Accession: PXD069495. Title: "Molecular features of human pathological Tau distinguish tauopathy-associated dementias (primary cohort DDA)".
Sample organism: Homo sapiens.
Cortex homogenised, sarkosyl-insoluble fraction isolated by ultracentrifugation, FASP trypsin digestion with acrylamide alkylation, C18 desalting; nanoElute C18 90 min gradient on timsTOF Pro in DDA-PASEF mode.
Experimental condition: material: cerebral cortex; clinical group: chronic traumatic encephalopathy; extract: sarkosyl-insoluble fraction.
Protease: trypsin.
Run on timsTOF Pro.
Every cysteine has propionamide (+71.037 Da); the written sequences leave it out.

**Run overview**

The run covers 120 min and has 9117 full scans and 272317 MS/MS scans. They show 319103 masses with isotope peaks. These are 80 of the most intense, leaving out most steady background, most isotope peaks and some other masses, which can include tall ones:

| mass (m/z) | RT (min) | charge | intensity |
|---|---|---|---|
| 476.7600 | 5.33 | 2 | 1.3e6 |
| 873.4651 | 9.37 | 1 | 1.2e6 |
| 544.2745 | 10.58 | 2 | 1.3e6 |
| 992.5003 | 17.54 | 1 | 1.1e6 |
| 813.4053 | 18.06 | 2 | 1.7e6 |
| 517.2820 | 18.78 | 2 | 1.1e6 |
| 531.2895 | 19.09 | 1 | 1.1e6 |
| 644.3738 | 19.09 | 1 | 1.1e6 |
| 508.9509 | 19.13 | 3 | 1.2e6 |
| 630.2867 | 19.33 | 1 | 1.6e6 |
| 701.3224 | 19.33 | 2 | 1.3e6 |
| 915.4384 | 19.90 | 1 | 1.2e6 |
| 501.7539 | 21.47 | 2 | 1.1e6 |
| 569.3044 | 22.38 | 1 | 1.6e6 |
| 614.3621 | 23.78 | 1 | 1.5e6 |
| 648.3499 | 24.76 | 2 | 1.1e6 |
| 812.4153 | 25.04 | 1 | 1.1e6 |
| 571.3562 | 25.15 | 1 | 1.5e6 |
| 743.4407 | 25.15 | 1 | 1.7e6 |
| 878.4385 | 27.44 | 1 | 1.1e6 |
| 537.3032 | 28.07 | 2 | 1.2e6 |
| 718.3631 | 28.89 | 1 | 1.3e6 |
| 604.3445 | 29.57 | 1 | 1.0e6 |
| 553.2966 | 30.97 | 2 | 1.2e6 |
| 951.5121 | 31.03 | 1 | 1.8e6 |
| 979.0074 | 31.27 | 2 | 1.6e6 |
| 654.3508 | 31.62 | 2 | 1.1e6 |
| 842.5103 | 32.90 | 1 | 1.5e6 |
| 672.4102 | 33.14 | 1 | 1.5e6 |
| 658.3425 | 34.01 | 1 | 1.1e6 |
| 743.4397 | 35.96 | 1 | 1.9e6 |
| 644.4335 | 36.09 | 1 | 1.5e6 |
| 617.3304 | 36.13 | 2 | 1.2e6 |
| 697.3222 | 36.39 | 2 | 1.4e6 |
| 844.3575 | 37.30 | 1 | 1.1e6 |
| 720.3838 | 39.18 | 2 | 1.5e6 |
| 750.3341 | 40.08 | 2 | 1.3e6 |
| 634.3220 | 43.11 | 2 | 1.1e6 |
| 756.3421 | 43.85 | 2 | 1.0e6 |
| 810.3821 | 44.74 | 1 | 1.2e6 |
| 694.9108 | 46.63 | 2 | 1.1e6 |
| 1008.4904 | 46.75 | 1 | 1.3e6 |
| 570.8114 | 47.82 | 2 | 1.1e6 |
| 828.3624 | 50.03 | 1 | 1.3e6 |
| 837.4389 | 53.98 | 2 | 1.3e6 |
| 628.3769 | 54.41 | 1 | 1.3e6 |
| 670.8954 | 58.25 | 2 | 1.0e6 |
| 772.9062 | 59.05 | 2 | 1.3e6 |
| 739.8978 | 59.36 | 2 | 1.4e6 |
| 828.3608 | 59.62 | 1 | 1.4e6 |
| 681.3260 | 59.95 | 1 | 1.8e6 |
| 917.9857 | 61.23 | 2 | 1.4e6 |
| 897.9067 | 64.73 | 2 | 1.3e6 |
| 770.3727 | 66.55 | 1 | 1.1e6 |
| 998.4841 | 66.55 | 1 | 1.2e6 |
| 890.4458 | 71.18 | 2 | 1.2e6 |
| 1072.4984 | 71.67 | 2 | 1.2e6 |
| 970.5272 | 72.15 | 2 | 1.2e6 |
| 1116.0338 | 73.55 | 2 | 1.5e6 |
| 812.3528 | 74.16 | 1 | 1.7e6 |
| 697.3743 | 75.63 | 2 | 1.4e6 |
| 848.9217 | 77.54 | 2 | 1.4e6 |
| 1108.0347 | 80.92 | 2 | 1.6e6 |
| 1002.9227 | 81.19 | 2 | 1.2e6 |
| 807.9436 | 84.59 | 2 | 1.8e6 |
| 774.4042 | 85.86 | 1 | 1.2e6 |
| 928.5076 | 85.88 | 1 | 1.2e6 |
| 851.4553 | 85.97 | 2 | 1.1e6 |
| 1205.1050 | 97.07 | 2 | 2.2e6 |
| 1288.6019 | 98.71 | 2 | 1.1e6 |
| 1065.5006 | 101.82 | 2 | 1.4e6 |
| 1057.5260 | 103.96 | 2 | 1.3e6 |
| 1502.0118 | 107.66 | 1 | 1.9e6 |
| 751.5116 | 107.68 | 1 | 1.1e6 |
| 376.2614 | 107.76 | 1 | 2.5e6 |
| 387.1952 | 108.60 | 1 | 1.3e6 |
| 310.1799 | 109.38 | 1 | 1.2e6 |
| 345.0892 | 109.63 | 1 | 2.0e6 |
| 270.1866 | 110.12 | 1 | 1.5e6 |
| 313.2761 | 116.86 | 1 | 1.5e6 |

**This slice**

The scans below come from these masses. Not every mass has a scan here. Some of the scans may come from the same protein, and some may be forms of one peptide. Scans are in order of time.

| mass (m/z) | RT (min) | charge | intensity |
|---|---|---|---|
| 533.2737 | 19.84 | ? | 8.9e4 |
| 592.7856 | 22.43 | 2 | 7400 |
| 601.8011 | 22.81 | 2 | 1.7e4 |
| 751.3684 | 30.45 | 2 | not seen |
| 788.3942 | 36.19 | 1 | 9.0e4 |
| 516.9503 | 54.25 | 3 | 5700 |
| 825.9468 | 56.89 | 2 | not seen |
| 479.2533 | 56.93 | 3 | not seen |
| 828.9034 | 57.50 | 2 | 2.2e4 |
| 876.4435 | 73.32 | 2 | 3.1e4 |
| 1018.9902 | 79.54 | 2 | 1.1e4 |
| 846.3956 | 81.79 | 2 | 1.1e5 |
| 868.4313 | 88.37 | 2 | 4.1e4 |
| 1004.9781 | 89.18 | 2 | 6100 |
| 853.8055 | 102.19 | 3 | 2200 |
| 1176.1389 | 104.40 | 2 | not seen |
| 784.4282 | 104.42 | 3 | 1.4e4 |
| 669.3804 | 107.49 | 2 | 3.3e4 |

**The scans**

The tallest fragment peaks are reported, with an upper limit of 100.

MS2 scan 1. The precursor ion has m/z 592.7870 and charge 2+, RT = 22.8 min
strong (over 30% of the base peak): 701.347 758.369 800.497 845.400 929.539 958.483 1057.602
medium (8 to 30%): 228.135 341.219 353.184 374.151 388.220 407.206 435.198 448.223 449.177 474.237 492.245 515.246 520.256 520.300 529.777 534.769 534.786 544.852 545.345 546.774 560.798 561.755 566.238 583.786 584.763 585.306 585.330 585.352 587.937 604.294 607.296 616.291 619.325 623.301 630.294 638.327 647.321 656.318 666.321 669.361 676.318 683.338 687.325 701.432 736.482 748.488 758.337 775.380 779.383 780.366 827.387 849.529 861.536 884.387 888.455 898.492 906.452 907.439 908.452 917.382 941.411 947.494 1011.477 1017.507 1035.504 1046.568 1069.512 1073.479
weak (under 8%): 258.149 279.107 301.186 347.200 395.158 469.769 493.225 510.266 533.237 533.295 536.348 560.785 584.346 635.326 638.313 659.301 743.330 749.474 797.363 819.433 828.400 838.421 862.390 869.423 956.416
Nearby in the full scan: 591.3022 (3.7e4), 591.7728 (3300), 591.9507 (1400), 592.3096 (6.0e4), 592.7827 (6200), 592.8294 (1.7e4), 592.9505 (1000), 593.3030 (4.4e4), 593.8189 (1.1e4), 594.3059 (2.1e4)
Interpreted peaks: {"279.107": "b3-H2O", "301.186": "y3", "388.220": "y4", "520.256": "b5-H2O", "583.786": "p-H2O++", "630.294": "y6-NH3", "638.327": "a6", "647.321": "y6", "666.321": "b6", "758.337": "y7-NH3", "775.380": "y7", "797.363": "b7", "884.387": "b8", "888.455": "y8", "941.411": "b9"}
Match: QGE(-h2o)LQQMSGPK
Confidence: fair, 75%
From: Ephexin-1 (NGEF, Q8N5V2), if the peptide is right

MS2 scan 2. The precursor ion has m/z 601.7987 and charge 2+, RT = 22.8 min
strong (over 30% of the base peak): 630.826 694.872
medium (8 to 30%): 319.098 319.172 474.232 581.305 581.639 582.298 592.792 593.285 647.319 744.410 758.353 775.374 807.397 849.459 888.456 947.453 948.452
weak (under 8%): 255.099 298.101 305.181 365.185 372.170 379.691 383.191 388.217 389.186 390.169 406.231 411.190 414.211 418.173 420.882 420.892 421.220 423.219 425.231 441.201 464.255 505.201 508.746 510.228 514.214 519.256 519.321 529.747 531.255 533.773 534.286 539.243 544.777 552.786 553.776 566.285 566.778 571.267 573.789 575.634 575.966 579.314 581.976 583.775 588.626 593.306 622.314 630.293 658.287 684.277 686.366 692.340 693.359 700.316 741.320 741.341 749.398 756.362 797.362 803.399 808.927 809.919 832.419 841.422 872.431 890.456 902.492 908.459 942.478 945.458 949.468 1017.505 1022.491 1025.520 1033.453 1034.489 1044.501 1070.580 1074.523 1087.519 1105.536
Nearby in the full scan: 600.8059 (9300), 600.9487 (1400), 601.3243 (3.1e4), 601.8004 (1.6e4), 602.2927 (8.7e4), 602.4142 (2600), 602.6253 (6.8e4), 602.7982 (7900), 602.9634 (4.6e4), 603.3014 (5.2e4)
Interpreted peaks: {"298.101": "b3-NH3", "388.217": "y4", "411.190": "b4-NH3", "519.256": "y5", "539.243": "b5-NH3", "592.792": "p-H2O++", "593.285": "p-NH3++", "630.293": "y6-NH3", "647.319": "y6", "758.353": "y7-NH3", "775.374": "y7", "797.362": "b7-H2O", "888.456": "y8", "1017.505": "y9", "1074.523": "y10"}
Match: QGELQQMSGPK
Confidence: firm, 99%
From: Ephexin-1 (NGEF, Q8N5V2)

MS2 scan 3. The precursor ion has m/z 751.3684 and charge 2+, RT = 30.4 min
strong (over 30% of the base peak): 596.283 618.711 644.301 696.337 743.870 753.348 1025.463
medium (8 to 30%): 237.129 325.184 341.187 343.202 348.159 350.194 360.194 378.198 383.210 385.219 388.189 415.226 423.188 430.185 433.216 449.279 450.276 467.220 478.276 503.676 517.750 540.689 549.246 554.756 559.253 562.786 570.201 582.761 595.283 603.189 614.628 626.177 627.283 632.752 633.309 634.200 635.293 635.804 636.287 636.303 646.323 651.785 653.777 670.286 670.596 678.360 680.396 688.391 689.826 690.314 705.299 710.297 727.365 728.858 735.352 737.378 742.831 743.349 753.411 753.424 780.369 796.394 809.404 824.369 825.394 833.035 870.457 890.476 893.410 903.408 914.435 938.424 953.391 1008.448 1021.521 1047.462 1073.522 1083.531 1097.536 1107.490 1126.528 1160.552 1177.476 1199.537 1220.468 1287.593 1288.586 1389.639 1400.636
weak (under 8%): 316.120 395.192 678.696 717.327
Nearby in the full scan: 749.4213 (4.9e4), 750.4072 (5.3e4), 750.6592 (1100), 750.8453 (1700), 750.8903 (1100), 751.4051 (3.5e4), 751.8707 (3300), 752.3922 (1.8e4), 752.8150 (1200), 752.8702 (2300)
Interpreted peaks: {"360.194": "b3-H2O", "378.198": "b3", "595.283": "y4", "635.293": "y10-H2O++", "644.301": "y10++", "938.424": "y7", "1025.463": "y8", "1287.593": "y10", "1288.586": "y10 isotope"}
Match: ITYVSNQTYQER
Confidence: firm, 99%
From: Ephexin-1 (NGEF, Q8N5V2)

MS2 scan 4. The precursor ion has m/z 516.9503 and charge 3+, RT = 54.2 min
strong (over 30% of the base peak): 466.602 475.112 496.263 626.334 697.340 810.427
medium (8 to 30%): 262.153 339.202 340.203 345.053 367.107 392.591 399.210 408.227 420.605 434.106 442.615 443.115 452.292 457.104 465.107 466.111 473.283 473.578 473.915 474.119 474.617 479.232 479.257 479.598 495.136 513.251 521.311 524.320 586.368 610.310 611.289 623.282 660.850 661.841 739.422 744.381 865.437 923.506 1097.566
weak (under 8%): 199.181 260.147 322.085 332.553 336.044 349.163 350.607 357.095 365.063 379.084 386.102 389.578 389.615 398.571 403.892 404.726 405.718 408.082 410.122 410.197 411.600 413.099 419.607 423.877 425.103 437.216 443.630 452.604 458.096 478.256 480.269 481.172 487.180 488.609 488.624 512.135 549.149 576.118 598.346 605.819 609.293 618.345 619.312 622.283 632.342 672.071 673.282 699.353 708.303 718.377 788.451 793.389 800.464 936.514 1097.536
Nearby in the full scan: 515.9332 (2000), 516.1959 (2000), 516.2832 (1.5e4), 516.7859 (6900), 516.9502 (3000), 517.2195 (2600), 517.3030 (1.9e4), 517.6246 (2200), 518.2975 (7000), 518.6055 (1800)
Interpreted peaks: {"262.153": "y2", "339.202": "b3", "349.163": "internal NPH", "399.210": "y3", "405.718": "y7++", "452.292": "b4", "478.256": "y4-H2O", "479.232": "y4-NH3", "479.257": "y12+++", "496.263": "y4", "513.251": "internal PQIC", "605.819": "y10++", "610.310": "y5", "626.334": "b5", "660.850": "y11-H2O++", "697.340": "y6", "718.377": "y12++", "739.422": "b6", "793.389": "y7-NH3", "810.427": "y7", "923.506": "y8", "1097.566": "y9"}
Match: LPQICLLSNPHSR
Confidence: firm, 99%
From: Ephexin-1 (NGEF, Q8N5V2)

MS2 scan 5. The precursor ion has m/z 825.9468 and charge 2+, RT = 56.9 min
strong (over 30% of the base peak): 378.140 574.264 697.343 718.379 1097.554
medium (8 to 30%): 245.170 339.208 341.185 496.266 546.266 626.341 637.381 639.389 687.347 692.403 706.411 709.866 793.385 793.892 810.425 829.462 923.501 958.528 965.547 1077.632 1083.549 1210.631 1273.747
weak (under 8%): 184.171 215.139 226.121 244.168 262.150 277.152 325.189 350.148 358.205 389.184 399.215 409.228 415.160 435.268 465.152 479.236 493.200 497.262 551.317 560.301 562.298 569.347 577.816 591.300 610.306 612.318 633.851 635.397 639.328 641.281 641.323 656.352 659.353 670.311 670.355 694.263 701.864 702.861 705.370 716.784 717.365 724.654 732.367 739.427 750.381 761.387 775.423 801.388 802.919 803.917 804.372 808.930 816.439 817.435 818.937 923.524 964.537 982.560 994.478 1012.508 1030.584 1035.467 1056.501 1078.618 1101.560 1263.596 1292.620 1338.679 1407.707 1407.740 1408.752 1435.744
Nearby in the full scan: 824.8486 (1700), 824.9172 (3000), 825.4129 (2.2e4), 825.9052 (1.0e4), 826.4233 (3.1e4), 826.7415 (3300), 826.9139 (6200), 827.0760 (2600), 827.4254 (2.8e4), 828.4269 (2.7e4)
Interpreted peaks: {"215.139": "b2", "262.150": "y2", "399.215": "y3", "479.236": "y4-NH3", "496.266": "y4", "610.306": "y5", "697.343": "y6", "709.866": "y12-NH3++", "718.379": "y12++", "793.385": "y7-NH3", "810.425": "y7", "816.439": "p-H2O++", "923.501": "y8", "1097.554": "y9", "1210.631": "y10", "1338.679": "y11", "1435.744": "y12"}
Match: TLPQICLLSNPHSR picked at isotope +1
Confidence: firm, 99%
From: Ephexin-1 (NGEF, Q8N5V2)

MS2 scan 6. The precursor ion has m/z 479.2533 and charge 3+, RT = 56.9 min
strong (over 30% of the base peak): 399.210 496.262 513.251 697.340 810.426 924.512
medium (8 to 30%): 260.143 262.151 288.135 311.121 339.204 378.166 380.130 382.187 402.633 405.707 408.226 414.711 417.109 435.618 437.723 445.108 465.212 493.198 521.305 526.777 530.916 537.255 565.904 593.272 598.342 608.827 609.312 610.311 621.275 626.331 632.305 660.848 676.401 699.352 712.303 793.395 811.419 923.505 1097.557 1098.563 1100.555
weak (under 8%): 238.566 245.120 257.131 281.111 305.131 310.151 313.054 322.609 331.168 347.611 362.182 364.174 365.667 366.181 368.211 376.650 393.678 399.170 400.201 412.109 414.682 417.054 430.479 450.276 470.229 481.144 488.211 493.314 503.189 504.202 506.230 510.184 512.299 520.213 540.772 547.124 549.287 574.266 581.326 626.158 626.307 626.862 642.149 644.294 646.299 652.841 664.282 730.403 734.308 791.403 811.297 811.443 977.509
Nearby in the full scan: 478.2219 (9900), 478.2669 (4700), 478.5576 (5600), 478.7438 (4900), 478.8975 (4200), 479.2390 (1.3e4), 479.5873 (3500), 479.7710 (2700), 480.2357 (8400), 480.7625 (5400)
Compared with scan 4, the neutral mass is about 113.09 Da lighter. The peaks in common include that scan's y2, y3, y4, y5, y6, y7, y8 and y9. Shifted by that mass, divided by the ion's charge: that scan's b4 to 339.204 (b3 here), b5 to 513.251 (b4 here), b6 to 626.331 (b5 here), y10++ to 549.287 (y9++ here).
Interpreted peaks: {"262.151": "y2", "339.204": "b3", "382.187": "y3-NH3", "399.210": "y3", "496.262": "y4", "513.251": "b4", "540.772": "y9-NH3++", "549.287": "y9++", "593.272": "y5-NH3", "598.342": "a5", "609.312": "b5-NH3", "610.311": "y5", "626.331": "b5", "660.848": "y11-H2O++", "697.340": "y6", "793.395": "y7-NH3", "810.426": "y7", "923.505": "y8", "1097.557": "y9"}
Match: PQICLLSNPHSR
Confidence: firm, 99%
From: Ephexin-1 (NGEF, Q8N5V2)

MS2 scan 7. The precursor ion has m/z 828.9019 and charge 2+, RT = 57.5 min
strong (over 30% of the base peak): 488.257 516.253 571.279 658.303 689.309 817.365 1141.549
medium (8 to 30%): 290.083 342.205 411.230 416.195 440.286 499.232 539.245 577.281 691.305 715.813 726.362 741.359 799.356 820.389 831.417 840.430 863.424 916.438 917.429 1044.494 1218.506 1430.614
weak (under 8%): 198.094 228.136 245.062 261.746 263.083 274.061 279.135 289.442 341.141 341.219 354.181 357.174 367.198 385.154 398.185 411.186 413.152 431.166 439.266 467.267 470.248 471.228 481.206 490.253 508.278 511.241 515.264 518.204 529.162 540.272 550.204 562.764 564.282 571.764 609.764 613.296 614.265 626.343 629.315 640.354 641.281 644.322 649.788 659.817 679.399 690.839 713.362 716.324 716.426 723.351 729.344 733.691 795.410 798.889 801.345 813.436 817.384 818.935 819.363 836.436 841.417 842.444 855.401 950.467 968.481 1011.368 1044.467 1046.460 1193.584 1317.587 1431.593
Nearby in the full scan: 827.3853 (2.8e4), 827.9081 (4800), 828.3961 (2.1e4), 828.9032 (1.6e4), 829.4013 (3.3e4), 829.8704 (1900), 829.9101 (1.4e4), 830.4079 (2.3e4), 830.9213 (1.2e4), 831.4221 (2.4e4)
Interpreted peaks: {"228.136": "internal QV", "279.135": "y2", "290.083": "internal DC", "342.205": "b3", "398.185": "y3-H2O", "416.195": "y3", "488.257": "a4", "499.232": "internal CPQV", "515.264": "y4", "516.253": "b4", "539.245": "internal QCVH", "562.764": "y9-NH3++", "571.279": "y9++", "613.296": "b5", "649.788": "y10-NH3++", "658.303": "y10++", "689.309": "y5", "713.362": "a6", "715.813": "y11++", "723.351": "b6-H2O", "726.362": "internal PQVQCV", "729.344": "b12-H2O++", "741.359": "b6", "817.365": "y6", "820.389": "p-NH3++", "840.430": "b7", "916.438": "y7", "950.467": "b8-H2O", "968.481": "b8", "1044.494": "y8", "1141.549": "y9", "1430.614": "y11"}
Match: LLDCPQVQCVHPY
Confidence: firm, 99%
From: Ephexin-1 (NGEF, Q8N5V2)

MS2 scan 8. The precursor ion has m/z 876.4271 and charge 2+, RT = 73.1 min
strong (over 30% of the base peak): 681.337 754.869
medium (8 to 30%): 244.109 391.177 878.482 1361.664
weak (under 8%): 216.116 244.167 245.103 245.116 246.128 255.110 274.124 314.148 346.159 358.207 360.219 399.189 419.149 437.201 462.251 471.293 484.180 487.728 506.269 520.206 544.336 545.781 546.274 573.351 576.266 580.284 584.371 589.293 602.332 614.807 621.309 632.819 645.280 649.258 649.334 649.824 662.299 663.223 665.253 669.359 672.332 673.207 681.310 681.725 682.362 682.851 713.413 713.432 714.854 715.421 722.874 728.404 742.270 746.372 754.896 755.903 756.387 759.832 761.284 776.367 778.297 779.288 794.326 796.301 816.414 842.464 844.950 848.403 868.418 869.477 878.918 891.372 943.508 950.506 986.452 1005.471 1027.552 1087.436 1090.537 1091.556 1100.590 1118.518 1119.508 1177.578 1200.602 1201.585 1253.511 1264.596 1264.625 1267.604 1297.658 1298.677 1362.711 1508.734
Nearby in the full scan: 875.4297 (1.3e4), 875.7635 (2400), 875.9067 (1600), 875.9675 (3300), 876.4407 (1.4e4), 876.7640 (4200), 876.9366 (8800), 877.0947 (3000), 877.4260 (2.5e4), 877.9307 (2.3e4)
Interpreted peaks: {"216.116": "a2", "244.109": "b2", "244.167": "y2", "358.207": "y3", "391.177": "b3", "471.293": "y4", "520.206": "internal PSSM(ox)T", "545.781": "y9++", "580.284": "y10-H2O++", "584.371": "y5", "589.293": "y10++", "632.819": "y11++", "649.334": "y12-CH4SO++", "662.299": "b6", "672.332": "y12-H2O++", "681.337": "y12++", "713.413": "y6", "722.874": "y13-CH4SO++", "754.869": "y13++", "842.464": "y7", "943.508": "y8", "1090.537": "y9", "1177.578": "y10", "1264.596": "y11", "1297.658": "y12-CH4SO", "1361.664": "y12", "1508.734": "y13"}
Match: GWFPSSM(ox)TEEILNPK
Confidence: firm, 99%
From: Ephexin-1 (NGEF, Q8N5V2)

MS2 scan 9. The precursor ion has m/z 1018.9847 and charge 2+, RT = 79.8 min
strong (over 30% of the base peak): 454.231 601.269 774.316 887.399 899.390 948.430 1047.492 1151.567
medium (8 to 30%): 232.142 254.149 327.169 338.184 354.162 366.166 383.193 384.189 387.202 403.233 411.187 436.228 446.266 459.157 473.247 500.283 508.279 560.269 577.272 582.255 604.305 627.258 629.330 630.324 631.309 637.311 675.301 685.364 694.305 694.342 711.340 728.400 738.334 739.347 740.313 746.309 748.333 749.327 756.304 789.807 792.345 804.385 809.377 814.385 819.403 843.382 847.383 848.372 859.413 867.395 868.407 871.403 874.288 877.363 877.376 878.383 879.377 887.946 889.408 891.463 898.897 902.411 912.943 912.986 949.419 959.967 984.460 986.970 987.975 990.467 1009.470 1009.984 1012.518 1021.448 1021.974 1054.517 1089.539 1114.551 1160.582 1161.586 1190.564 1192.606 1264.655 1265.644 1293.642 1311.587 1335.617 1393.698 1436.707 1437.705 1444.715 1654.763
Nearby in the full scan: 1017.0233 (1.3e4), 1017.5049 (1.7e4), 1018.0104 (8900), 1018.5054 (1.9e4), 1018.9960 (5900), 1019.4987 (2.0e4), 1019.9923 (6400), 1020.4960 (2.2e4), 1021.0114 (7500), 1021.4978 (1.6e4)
Interpreted peaks: {"473.247": "y3", "560.269": "y4", "601.269": "b5", "631.309": "y5", "748.333": "b6", "847.383": "y7", "877.376": "b7", "948.430": "y8", "990.467": "b8", "1009.984": "p-H2O++", "1047.492": "y9", "1089.539": "b9", "1160.582": "y10", "1161.586": "y10 isotope", "1190.564": "b10", "1436.707": "y12", "1437.705": "y12 isotope"}
Match: (fo)-LQEAMFELVTSEASYYK
Confidence: good, 85%
From: Ephexin-1 (NGEF, Q8N5V2)

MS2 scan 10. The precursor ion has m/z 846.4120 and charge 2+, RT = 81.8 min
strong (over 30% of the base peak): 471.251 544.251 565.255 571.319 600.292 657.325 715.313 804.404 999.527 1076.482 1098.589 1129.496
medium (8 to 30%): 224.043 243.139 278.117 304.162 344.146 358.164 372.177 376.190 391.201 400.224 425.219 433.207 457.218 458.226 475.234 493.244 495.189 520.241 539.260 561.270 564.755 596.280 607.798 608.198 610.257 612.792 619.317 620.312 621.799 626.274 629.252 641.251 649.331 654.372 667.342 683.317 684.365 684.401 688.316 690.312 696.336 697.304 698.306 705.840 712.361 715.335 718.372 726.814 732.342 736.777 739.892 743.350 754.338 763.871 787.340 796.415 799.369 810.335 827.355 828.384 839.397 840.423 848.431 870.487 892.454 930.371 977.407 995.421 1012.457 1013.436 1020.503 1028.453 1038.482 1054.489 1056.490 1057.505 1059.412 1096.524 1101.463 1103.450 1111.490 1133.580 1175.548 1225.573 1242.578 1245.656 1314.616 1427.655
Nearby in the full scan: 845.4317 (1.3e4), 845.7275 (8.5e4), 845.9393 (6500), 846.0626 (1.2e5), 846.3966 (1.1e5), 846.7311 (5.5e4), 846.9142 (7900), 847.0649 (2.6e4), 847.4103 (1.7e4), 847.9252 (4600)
Interpreted peaks: {"358.164": "b3", "433.207": "y4-NH3", "471.251": "b4", "600.292": "b5", "697.304": "b6-H2O", "715.313": "b6", "1028.453": "b9", "1111.490": "b10-H2O", "1129.496": "b10", "1225.573": "b11-NH3", "1242.578": "b11", "1427.655": "b13"}
Match: VEELEDQGQTLANVF
Confidence: firm, 99%
From: Ephexin-1 (NGEF, Q8N5V2)

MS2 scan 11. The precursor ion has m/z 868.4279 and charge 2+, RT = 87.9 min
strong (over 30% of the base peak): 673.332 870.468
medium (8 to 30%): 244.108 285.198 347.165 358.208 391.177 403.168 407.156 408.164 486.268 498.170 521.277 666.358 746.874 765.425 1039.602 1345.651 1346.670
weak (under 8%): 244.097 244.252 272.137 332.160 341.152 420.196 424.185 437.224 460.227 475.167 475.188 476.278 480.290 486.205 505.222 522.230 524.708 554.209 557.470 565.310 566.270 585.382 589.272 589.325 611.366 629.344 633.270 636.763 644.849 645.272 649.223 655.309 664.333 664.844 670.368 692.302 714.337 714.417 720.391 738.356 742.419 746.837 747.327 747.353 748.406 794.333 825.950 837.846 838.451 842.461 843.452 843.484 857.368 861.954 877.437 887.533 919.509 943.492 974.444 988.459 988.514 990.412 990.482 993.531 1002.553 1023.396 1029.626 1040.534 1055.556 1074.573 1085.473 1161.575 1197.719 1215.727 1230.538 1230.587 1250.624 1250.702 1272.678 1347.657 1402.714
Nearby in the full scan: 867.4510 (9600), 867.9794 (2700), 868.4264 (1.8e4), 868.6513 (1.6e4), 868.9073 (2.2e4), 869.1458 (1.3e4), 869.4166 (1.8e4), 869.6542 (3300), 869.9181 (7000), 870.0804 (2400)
Relative to scan 8, this peptide measures about 16.00 Da lighter. Recurring here: that scan's b2, b3, y3, y7 and y8. Shifted by that mass, divided by the ion's charge: scan 8's y10 to 1161.575, y12 to 1345.651, y12++ to 673.332, y13++ to 746.874.
Interpreted peaks: {"244.108": "b2", "358.208": "y3", "391.177": "b3", "664.333": "y12-H2O++", "673.332": "y12++", "738.356": "y13-NH3++", "746.874": "y13++", "842.461": "y7", "943.492": "y8", "1161.575": "y10", "1230.587": "y11-H2O", "1345.651": "y12"}
Match: GWFPSSMTEEILNPK
Confidence: good, 90%
From: Ephexin-1 (NGEF, Q8N5V2)

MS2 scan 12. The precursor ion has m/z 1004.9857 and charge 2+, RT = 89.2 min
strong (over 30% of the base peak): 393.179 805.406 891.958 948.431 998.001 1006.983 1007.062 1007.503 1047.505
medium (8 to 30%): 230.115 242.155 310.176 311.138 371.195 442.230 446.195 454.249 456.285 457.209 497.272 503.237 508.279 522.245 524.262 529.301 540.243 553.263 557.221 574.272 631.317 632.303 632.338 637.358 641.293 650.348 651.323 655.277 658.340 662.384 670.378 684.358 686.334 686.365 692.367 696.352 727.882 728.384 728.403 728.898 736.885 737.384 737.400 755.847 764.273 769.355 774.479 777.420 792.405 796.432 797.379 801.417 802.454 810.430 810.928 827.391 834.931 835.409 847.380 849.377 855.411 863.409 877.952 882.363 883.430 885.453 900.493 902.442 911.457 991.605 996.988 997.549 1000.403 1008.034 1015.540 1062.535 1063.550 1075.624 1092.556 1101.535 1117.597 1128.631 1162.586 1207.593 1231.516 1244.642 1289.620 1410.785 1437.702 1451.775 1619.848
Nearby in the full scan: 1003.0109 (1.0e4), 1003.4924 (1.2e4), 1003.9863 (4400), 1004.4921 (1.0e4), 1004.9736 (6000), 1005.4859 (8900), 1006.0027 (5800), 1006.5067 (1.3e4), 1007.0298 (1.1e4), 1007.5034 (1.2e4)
Relative to scan 9, the neutral mass is about 28.00 Da lighter. Shared peaks include scan 9's y5, y7, y8 and y9. Shifted by that mass: that scan's b7 to 849.377, b10 to 1162.586.
Interpreted peaks: {"242.155": "b2", "310.176": "y2", "371.195": "b3", "442.230": "b4", "524.262": "y9++", "631.317": "y5", "847.380": "y7", "849.377": "b7", "948.431": "y8", "1047.505": "y9", "1162.586": "b10", "1289.620": "y11"}
Match: LQEAMFELVTSEASYYK
Confidence: good, 90%
From: Ephexin-1 (NGEF, Q8N5V2)

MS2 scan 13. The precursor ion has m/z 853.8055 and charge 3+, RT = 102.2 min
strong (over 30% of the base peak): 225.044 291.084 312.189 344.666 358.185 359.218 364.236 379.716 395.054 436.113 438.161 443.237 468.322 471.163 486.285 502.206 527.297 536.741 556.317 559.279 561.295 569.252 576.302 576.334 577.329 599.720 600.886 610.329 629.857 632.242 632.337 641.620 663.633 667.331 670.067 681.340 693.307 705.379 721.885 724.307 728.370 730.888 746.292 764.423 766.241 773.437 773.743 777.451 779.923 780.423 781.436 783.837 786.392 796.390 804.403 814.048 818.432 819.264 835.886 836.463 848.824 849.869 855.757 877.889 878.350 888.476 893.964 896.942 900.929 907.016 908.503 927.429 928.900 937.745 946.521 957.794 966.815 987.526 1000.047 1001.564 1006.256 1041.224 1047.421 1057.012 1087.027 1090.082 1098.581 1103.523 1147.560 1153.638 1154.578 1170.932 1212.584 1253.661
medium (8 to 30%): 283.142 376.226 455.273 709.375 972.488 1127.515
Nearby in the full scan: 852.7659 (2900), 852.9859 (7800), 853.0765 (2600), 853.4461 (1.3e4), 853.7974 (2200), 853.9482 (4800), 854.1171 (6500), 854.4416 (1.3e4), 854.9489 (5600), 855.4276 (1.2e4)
Interpreted peaks: {"364.236": "b3", "443.237": "b8++", "556.317": "b10++", "561.295": "y5", "629.857": "b11++", "721.885": "b13-NH3++", "773.437": "y7", "779.923": "b14++", "780.423": "b14++ isotope", "781.436": "y14++", "836.463": "b15++", "888.476": "y8", "893.964": "b16++", "1000.047": "b18++", "1001.564": "y9", "1090.082": "y20-NH3++", "1098.581": "y20++"}
Match: ILHPSEAHILFSNVLDVLAVSER
Confidence: good, 90%
From: Ephexin-1 (NGEF, Q8N5V2)

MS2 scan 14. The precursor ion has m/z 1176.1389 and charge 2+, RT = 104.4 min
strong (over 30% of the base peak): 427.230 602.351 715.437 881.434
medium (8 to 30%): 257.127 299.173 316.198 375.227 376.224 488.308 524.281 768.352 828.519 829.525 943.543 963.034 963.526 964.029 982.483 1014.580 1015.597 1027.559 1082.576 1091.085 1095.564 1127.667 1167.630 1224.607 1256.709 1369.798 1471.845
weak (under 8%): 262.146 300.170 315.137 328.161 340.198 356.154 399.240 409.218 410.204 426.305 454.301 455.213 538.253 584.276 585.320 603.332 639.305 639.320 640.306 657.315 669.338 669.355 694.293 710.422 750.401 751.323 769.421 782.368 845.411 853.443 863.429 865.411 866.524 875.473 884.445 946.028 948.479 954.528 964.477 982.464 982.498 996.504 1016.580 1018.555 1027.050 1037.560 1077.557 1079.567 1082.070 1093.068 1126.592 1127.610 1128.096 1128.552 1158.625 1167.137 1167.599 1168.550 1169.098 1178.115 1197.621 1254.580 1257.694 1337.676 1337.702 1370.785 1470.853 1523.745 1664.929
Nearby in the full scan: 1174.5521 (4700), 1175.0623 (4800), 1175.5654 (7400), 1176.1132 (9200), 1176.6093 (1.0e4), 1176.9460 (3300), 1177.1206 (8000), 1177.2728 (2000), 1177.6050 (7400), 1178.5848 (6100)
Interpreted peaks: {"257.127": "internal QQ", "299.173": "b3", "328.161": "internal AQQ", "375.227": "y3", "409.218": "b4-H2O", "410.204": "b4-NH3", "427.230": "b4", "454.301": "internal ILNI", "455.213": "internal PDEL", "488.308": "y4", "524.281": "b5", "585.320": "y5-NH3", "602.351": "y5", "639.305": "b6", "715.437": "y6", "751.323": "b7-NH3", "768.352": "b7", "828.519": "y7", "829.525": "y7 isotope", "853.443": "a8", "863.429": "b8-H2O", "881.434": "b8", "943.543": "y8", "954.528": "y17-NH3++", "963.034": "y17++", "964.477": "b9-H2O", "982.483": "b9", "1014.580": "y9", "1018.555": "y18-NH3++", "1027.050": "y18++", "1077.557": "b10-H2O", "1082.070": "y19-H2O++", "1082.576": "y19-NH3++", "1091.085": "y19++", "1095.564": "b10", "1126.592": "y20++", "1127.667": "y10", "1167.137": "p-H2O++", "1167.630": "p-NH3++", "1224.607": "b11", "1256.709": "y11", "1337.702": "b12", "1369.798": "y12", "1470.853": "y13", "1523.745": "b14"}
Match: VAQQPDELTLELADILNILDK
Confidence: firm, 99%
From: Ephexin-1 (NGEF, Q8N5V2)

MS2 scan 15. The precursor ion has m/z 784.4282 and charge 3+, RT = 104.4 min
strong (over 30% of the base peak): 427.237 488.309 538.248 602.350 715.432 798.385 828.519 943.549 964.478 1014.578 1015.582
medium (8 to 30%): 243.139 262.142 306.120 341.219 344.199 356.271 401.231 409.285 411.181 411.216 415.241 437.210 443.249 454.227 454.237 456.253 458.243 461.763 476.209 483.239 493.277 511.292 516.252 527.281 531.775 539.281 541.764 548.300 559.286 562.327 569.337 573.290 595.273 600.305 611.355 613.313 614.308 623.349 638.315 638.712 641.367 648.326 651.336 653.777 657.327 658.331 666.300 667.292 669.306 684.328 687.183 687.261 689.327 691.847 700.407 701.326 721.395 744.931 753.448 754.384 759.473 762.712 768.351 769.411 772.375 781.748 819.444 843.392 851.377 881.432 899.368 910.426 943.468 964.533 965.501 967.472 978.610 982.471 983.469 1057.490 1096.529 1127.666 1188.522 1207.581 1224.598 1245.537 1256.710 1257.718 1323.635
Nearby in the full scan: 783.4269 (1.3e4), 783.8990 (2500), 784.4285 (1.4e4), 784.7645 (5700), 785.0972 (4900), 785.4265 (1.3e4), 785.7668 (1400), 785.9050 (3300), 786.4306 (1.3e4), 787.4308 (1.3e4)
Same neutral mass as scan 14, in a different charge state and at about the same time. Recurring here: that scan's y4, y5, y6, y7, y8, y9, y10 and y11.
Interpreted peaks: {"262.142": "y2", "341.219": "internal ILN", "427.237": "b4", "488.309": "y4", "602.350": "y5", "715.432": "y6", "768.351": "b7", "828.519": "y7", "881.432": "b8", "943.549": "y8", "964.478": "b9-H2O", "982.471": "b9", "1014.578": "y9", "1015.582": "y9 isotope", "1127.666": "y10", "1207.581": "b11-NH3", "1224.598": "b11", "1256.710": "y11"}
Match: VAQQPDELTLELADILNILDK
Confidence: firm, 99%
From: Ephexin-1 (NGEF, Q8N5V2)

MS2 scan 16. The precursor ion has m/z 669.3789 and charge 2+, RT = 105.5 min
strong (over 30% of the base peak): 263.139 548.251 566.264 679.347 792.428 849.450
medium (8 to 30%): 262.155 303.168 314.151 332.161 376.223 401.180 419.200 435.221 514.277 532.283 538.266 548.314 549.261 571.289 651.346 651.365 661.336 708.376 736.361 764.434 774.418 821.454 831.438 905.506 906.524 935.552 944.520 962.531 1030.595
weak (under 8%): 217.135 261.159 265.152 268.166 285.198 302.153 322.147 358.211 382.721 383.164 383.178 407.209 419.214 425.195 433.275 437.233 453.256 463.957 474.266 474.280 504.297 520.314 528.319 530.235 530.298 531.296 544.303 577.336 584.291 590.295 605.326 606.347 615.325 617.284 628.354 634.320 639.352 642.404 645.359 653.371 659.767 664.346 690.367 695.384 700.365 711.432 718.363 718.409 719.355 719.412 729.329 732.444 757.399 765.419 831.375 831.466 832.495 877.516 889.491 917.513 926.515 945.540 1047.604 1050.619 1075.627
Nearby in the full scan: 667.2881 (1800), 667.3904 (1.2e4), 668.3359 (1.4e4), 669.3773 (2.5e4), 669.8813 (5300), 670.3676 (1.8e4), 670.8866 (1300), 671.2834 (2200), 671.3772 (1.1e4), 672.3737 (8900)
Interpreted peaks: {"263.139": "y2", "268.166": "b3", "314.151": "internal PFS-H2O", "332.161": "internal PFS", "358.211": "y3-H2O", "376.223": "y3", "435.221": "internal SSFL", "566.264": "internal PFSSF", "571.289": "b6-H2O", "679.347": "internal PFSSFL", "708.376": "a7", "718.363": "b7-H2O", "736.361": "b7", "821.454": "a8", "831.438": "b8-H2O", "849.450": "b8", "905.506": "y8-H2O", "944.520": "b9-H2O", "962.531": "b9", "1075.627": "b10"}
Match: GLPFSSFLILPF
Confidence: fair, 80%
From: Ephexin-1 (NGEF, Q8N5V2), if the peptide is right

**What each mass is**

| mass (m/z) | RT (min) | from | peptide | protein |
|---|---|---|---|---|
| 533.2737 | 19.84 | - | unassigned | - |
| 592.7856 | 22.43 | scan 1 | QGE(-h2o)LQQMSGPK (uncertain) | NGEF, if the peptide is right |
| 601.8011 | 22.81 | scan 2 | QGELQQMSGPK | NGEF |
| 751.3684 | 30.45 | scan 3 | ITYVSNQTYQER | NGEF |
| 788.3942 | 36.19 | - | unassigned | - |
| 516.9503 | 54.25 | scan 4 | LPQICLLSNPHSR | NGEF |
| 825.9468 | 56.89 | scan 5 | TLPQICLLSNPHSR picked at isotope +1 | NGEF |
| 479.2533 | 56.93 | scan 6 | PQICLLSNPHSR | NGEF |
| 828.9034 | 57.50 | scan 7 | LLDCPQVQCVHPY | NGEF |
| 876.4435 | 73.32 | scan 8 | GWFPSSM(ox)TEEILNPK | NGEF |
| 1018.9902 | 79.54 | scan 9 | (fo)-LQEAMFELVTSEASYYK | NGEF |
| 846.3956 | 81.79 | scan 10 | VEELEDQGQTLANVF | NGEF |
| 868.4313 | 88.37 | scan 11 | GWFPSSMTEEILNPK | NGEF |
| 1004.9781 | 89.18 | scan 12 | LQEAMFELVTSEASYYK | NGEF |
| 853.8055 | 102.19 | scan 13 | ILHPSEAHILFSNVLDVLAVSER | NGEF |
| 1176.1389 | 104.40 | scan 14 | VAQQPDELTLELADILNILDK | NGEF |
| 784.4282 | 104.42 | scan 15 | VAQQPDELTLELADILNILDK | NGEF |
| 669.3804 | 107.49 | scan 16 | GLPFSSFLILPF (uncertain) | NGEF, if the peptide is right |

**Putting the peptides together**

- Scans 2, 3, 4, 5, 6, 7, 8, 9, 10, 11, 12, 13, 14 and 15: 11 peptides of Ephexin-1 (NGEF, Q8N5V2). These scans cover residues 235-248, 274-290, 308-330, 364-375, 493-503, 550-564, 611-644 and 661-675 of its 710 residues. Scans 1 and 16 may belong here too.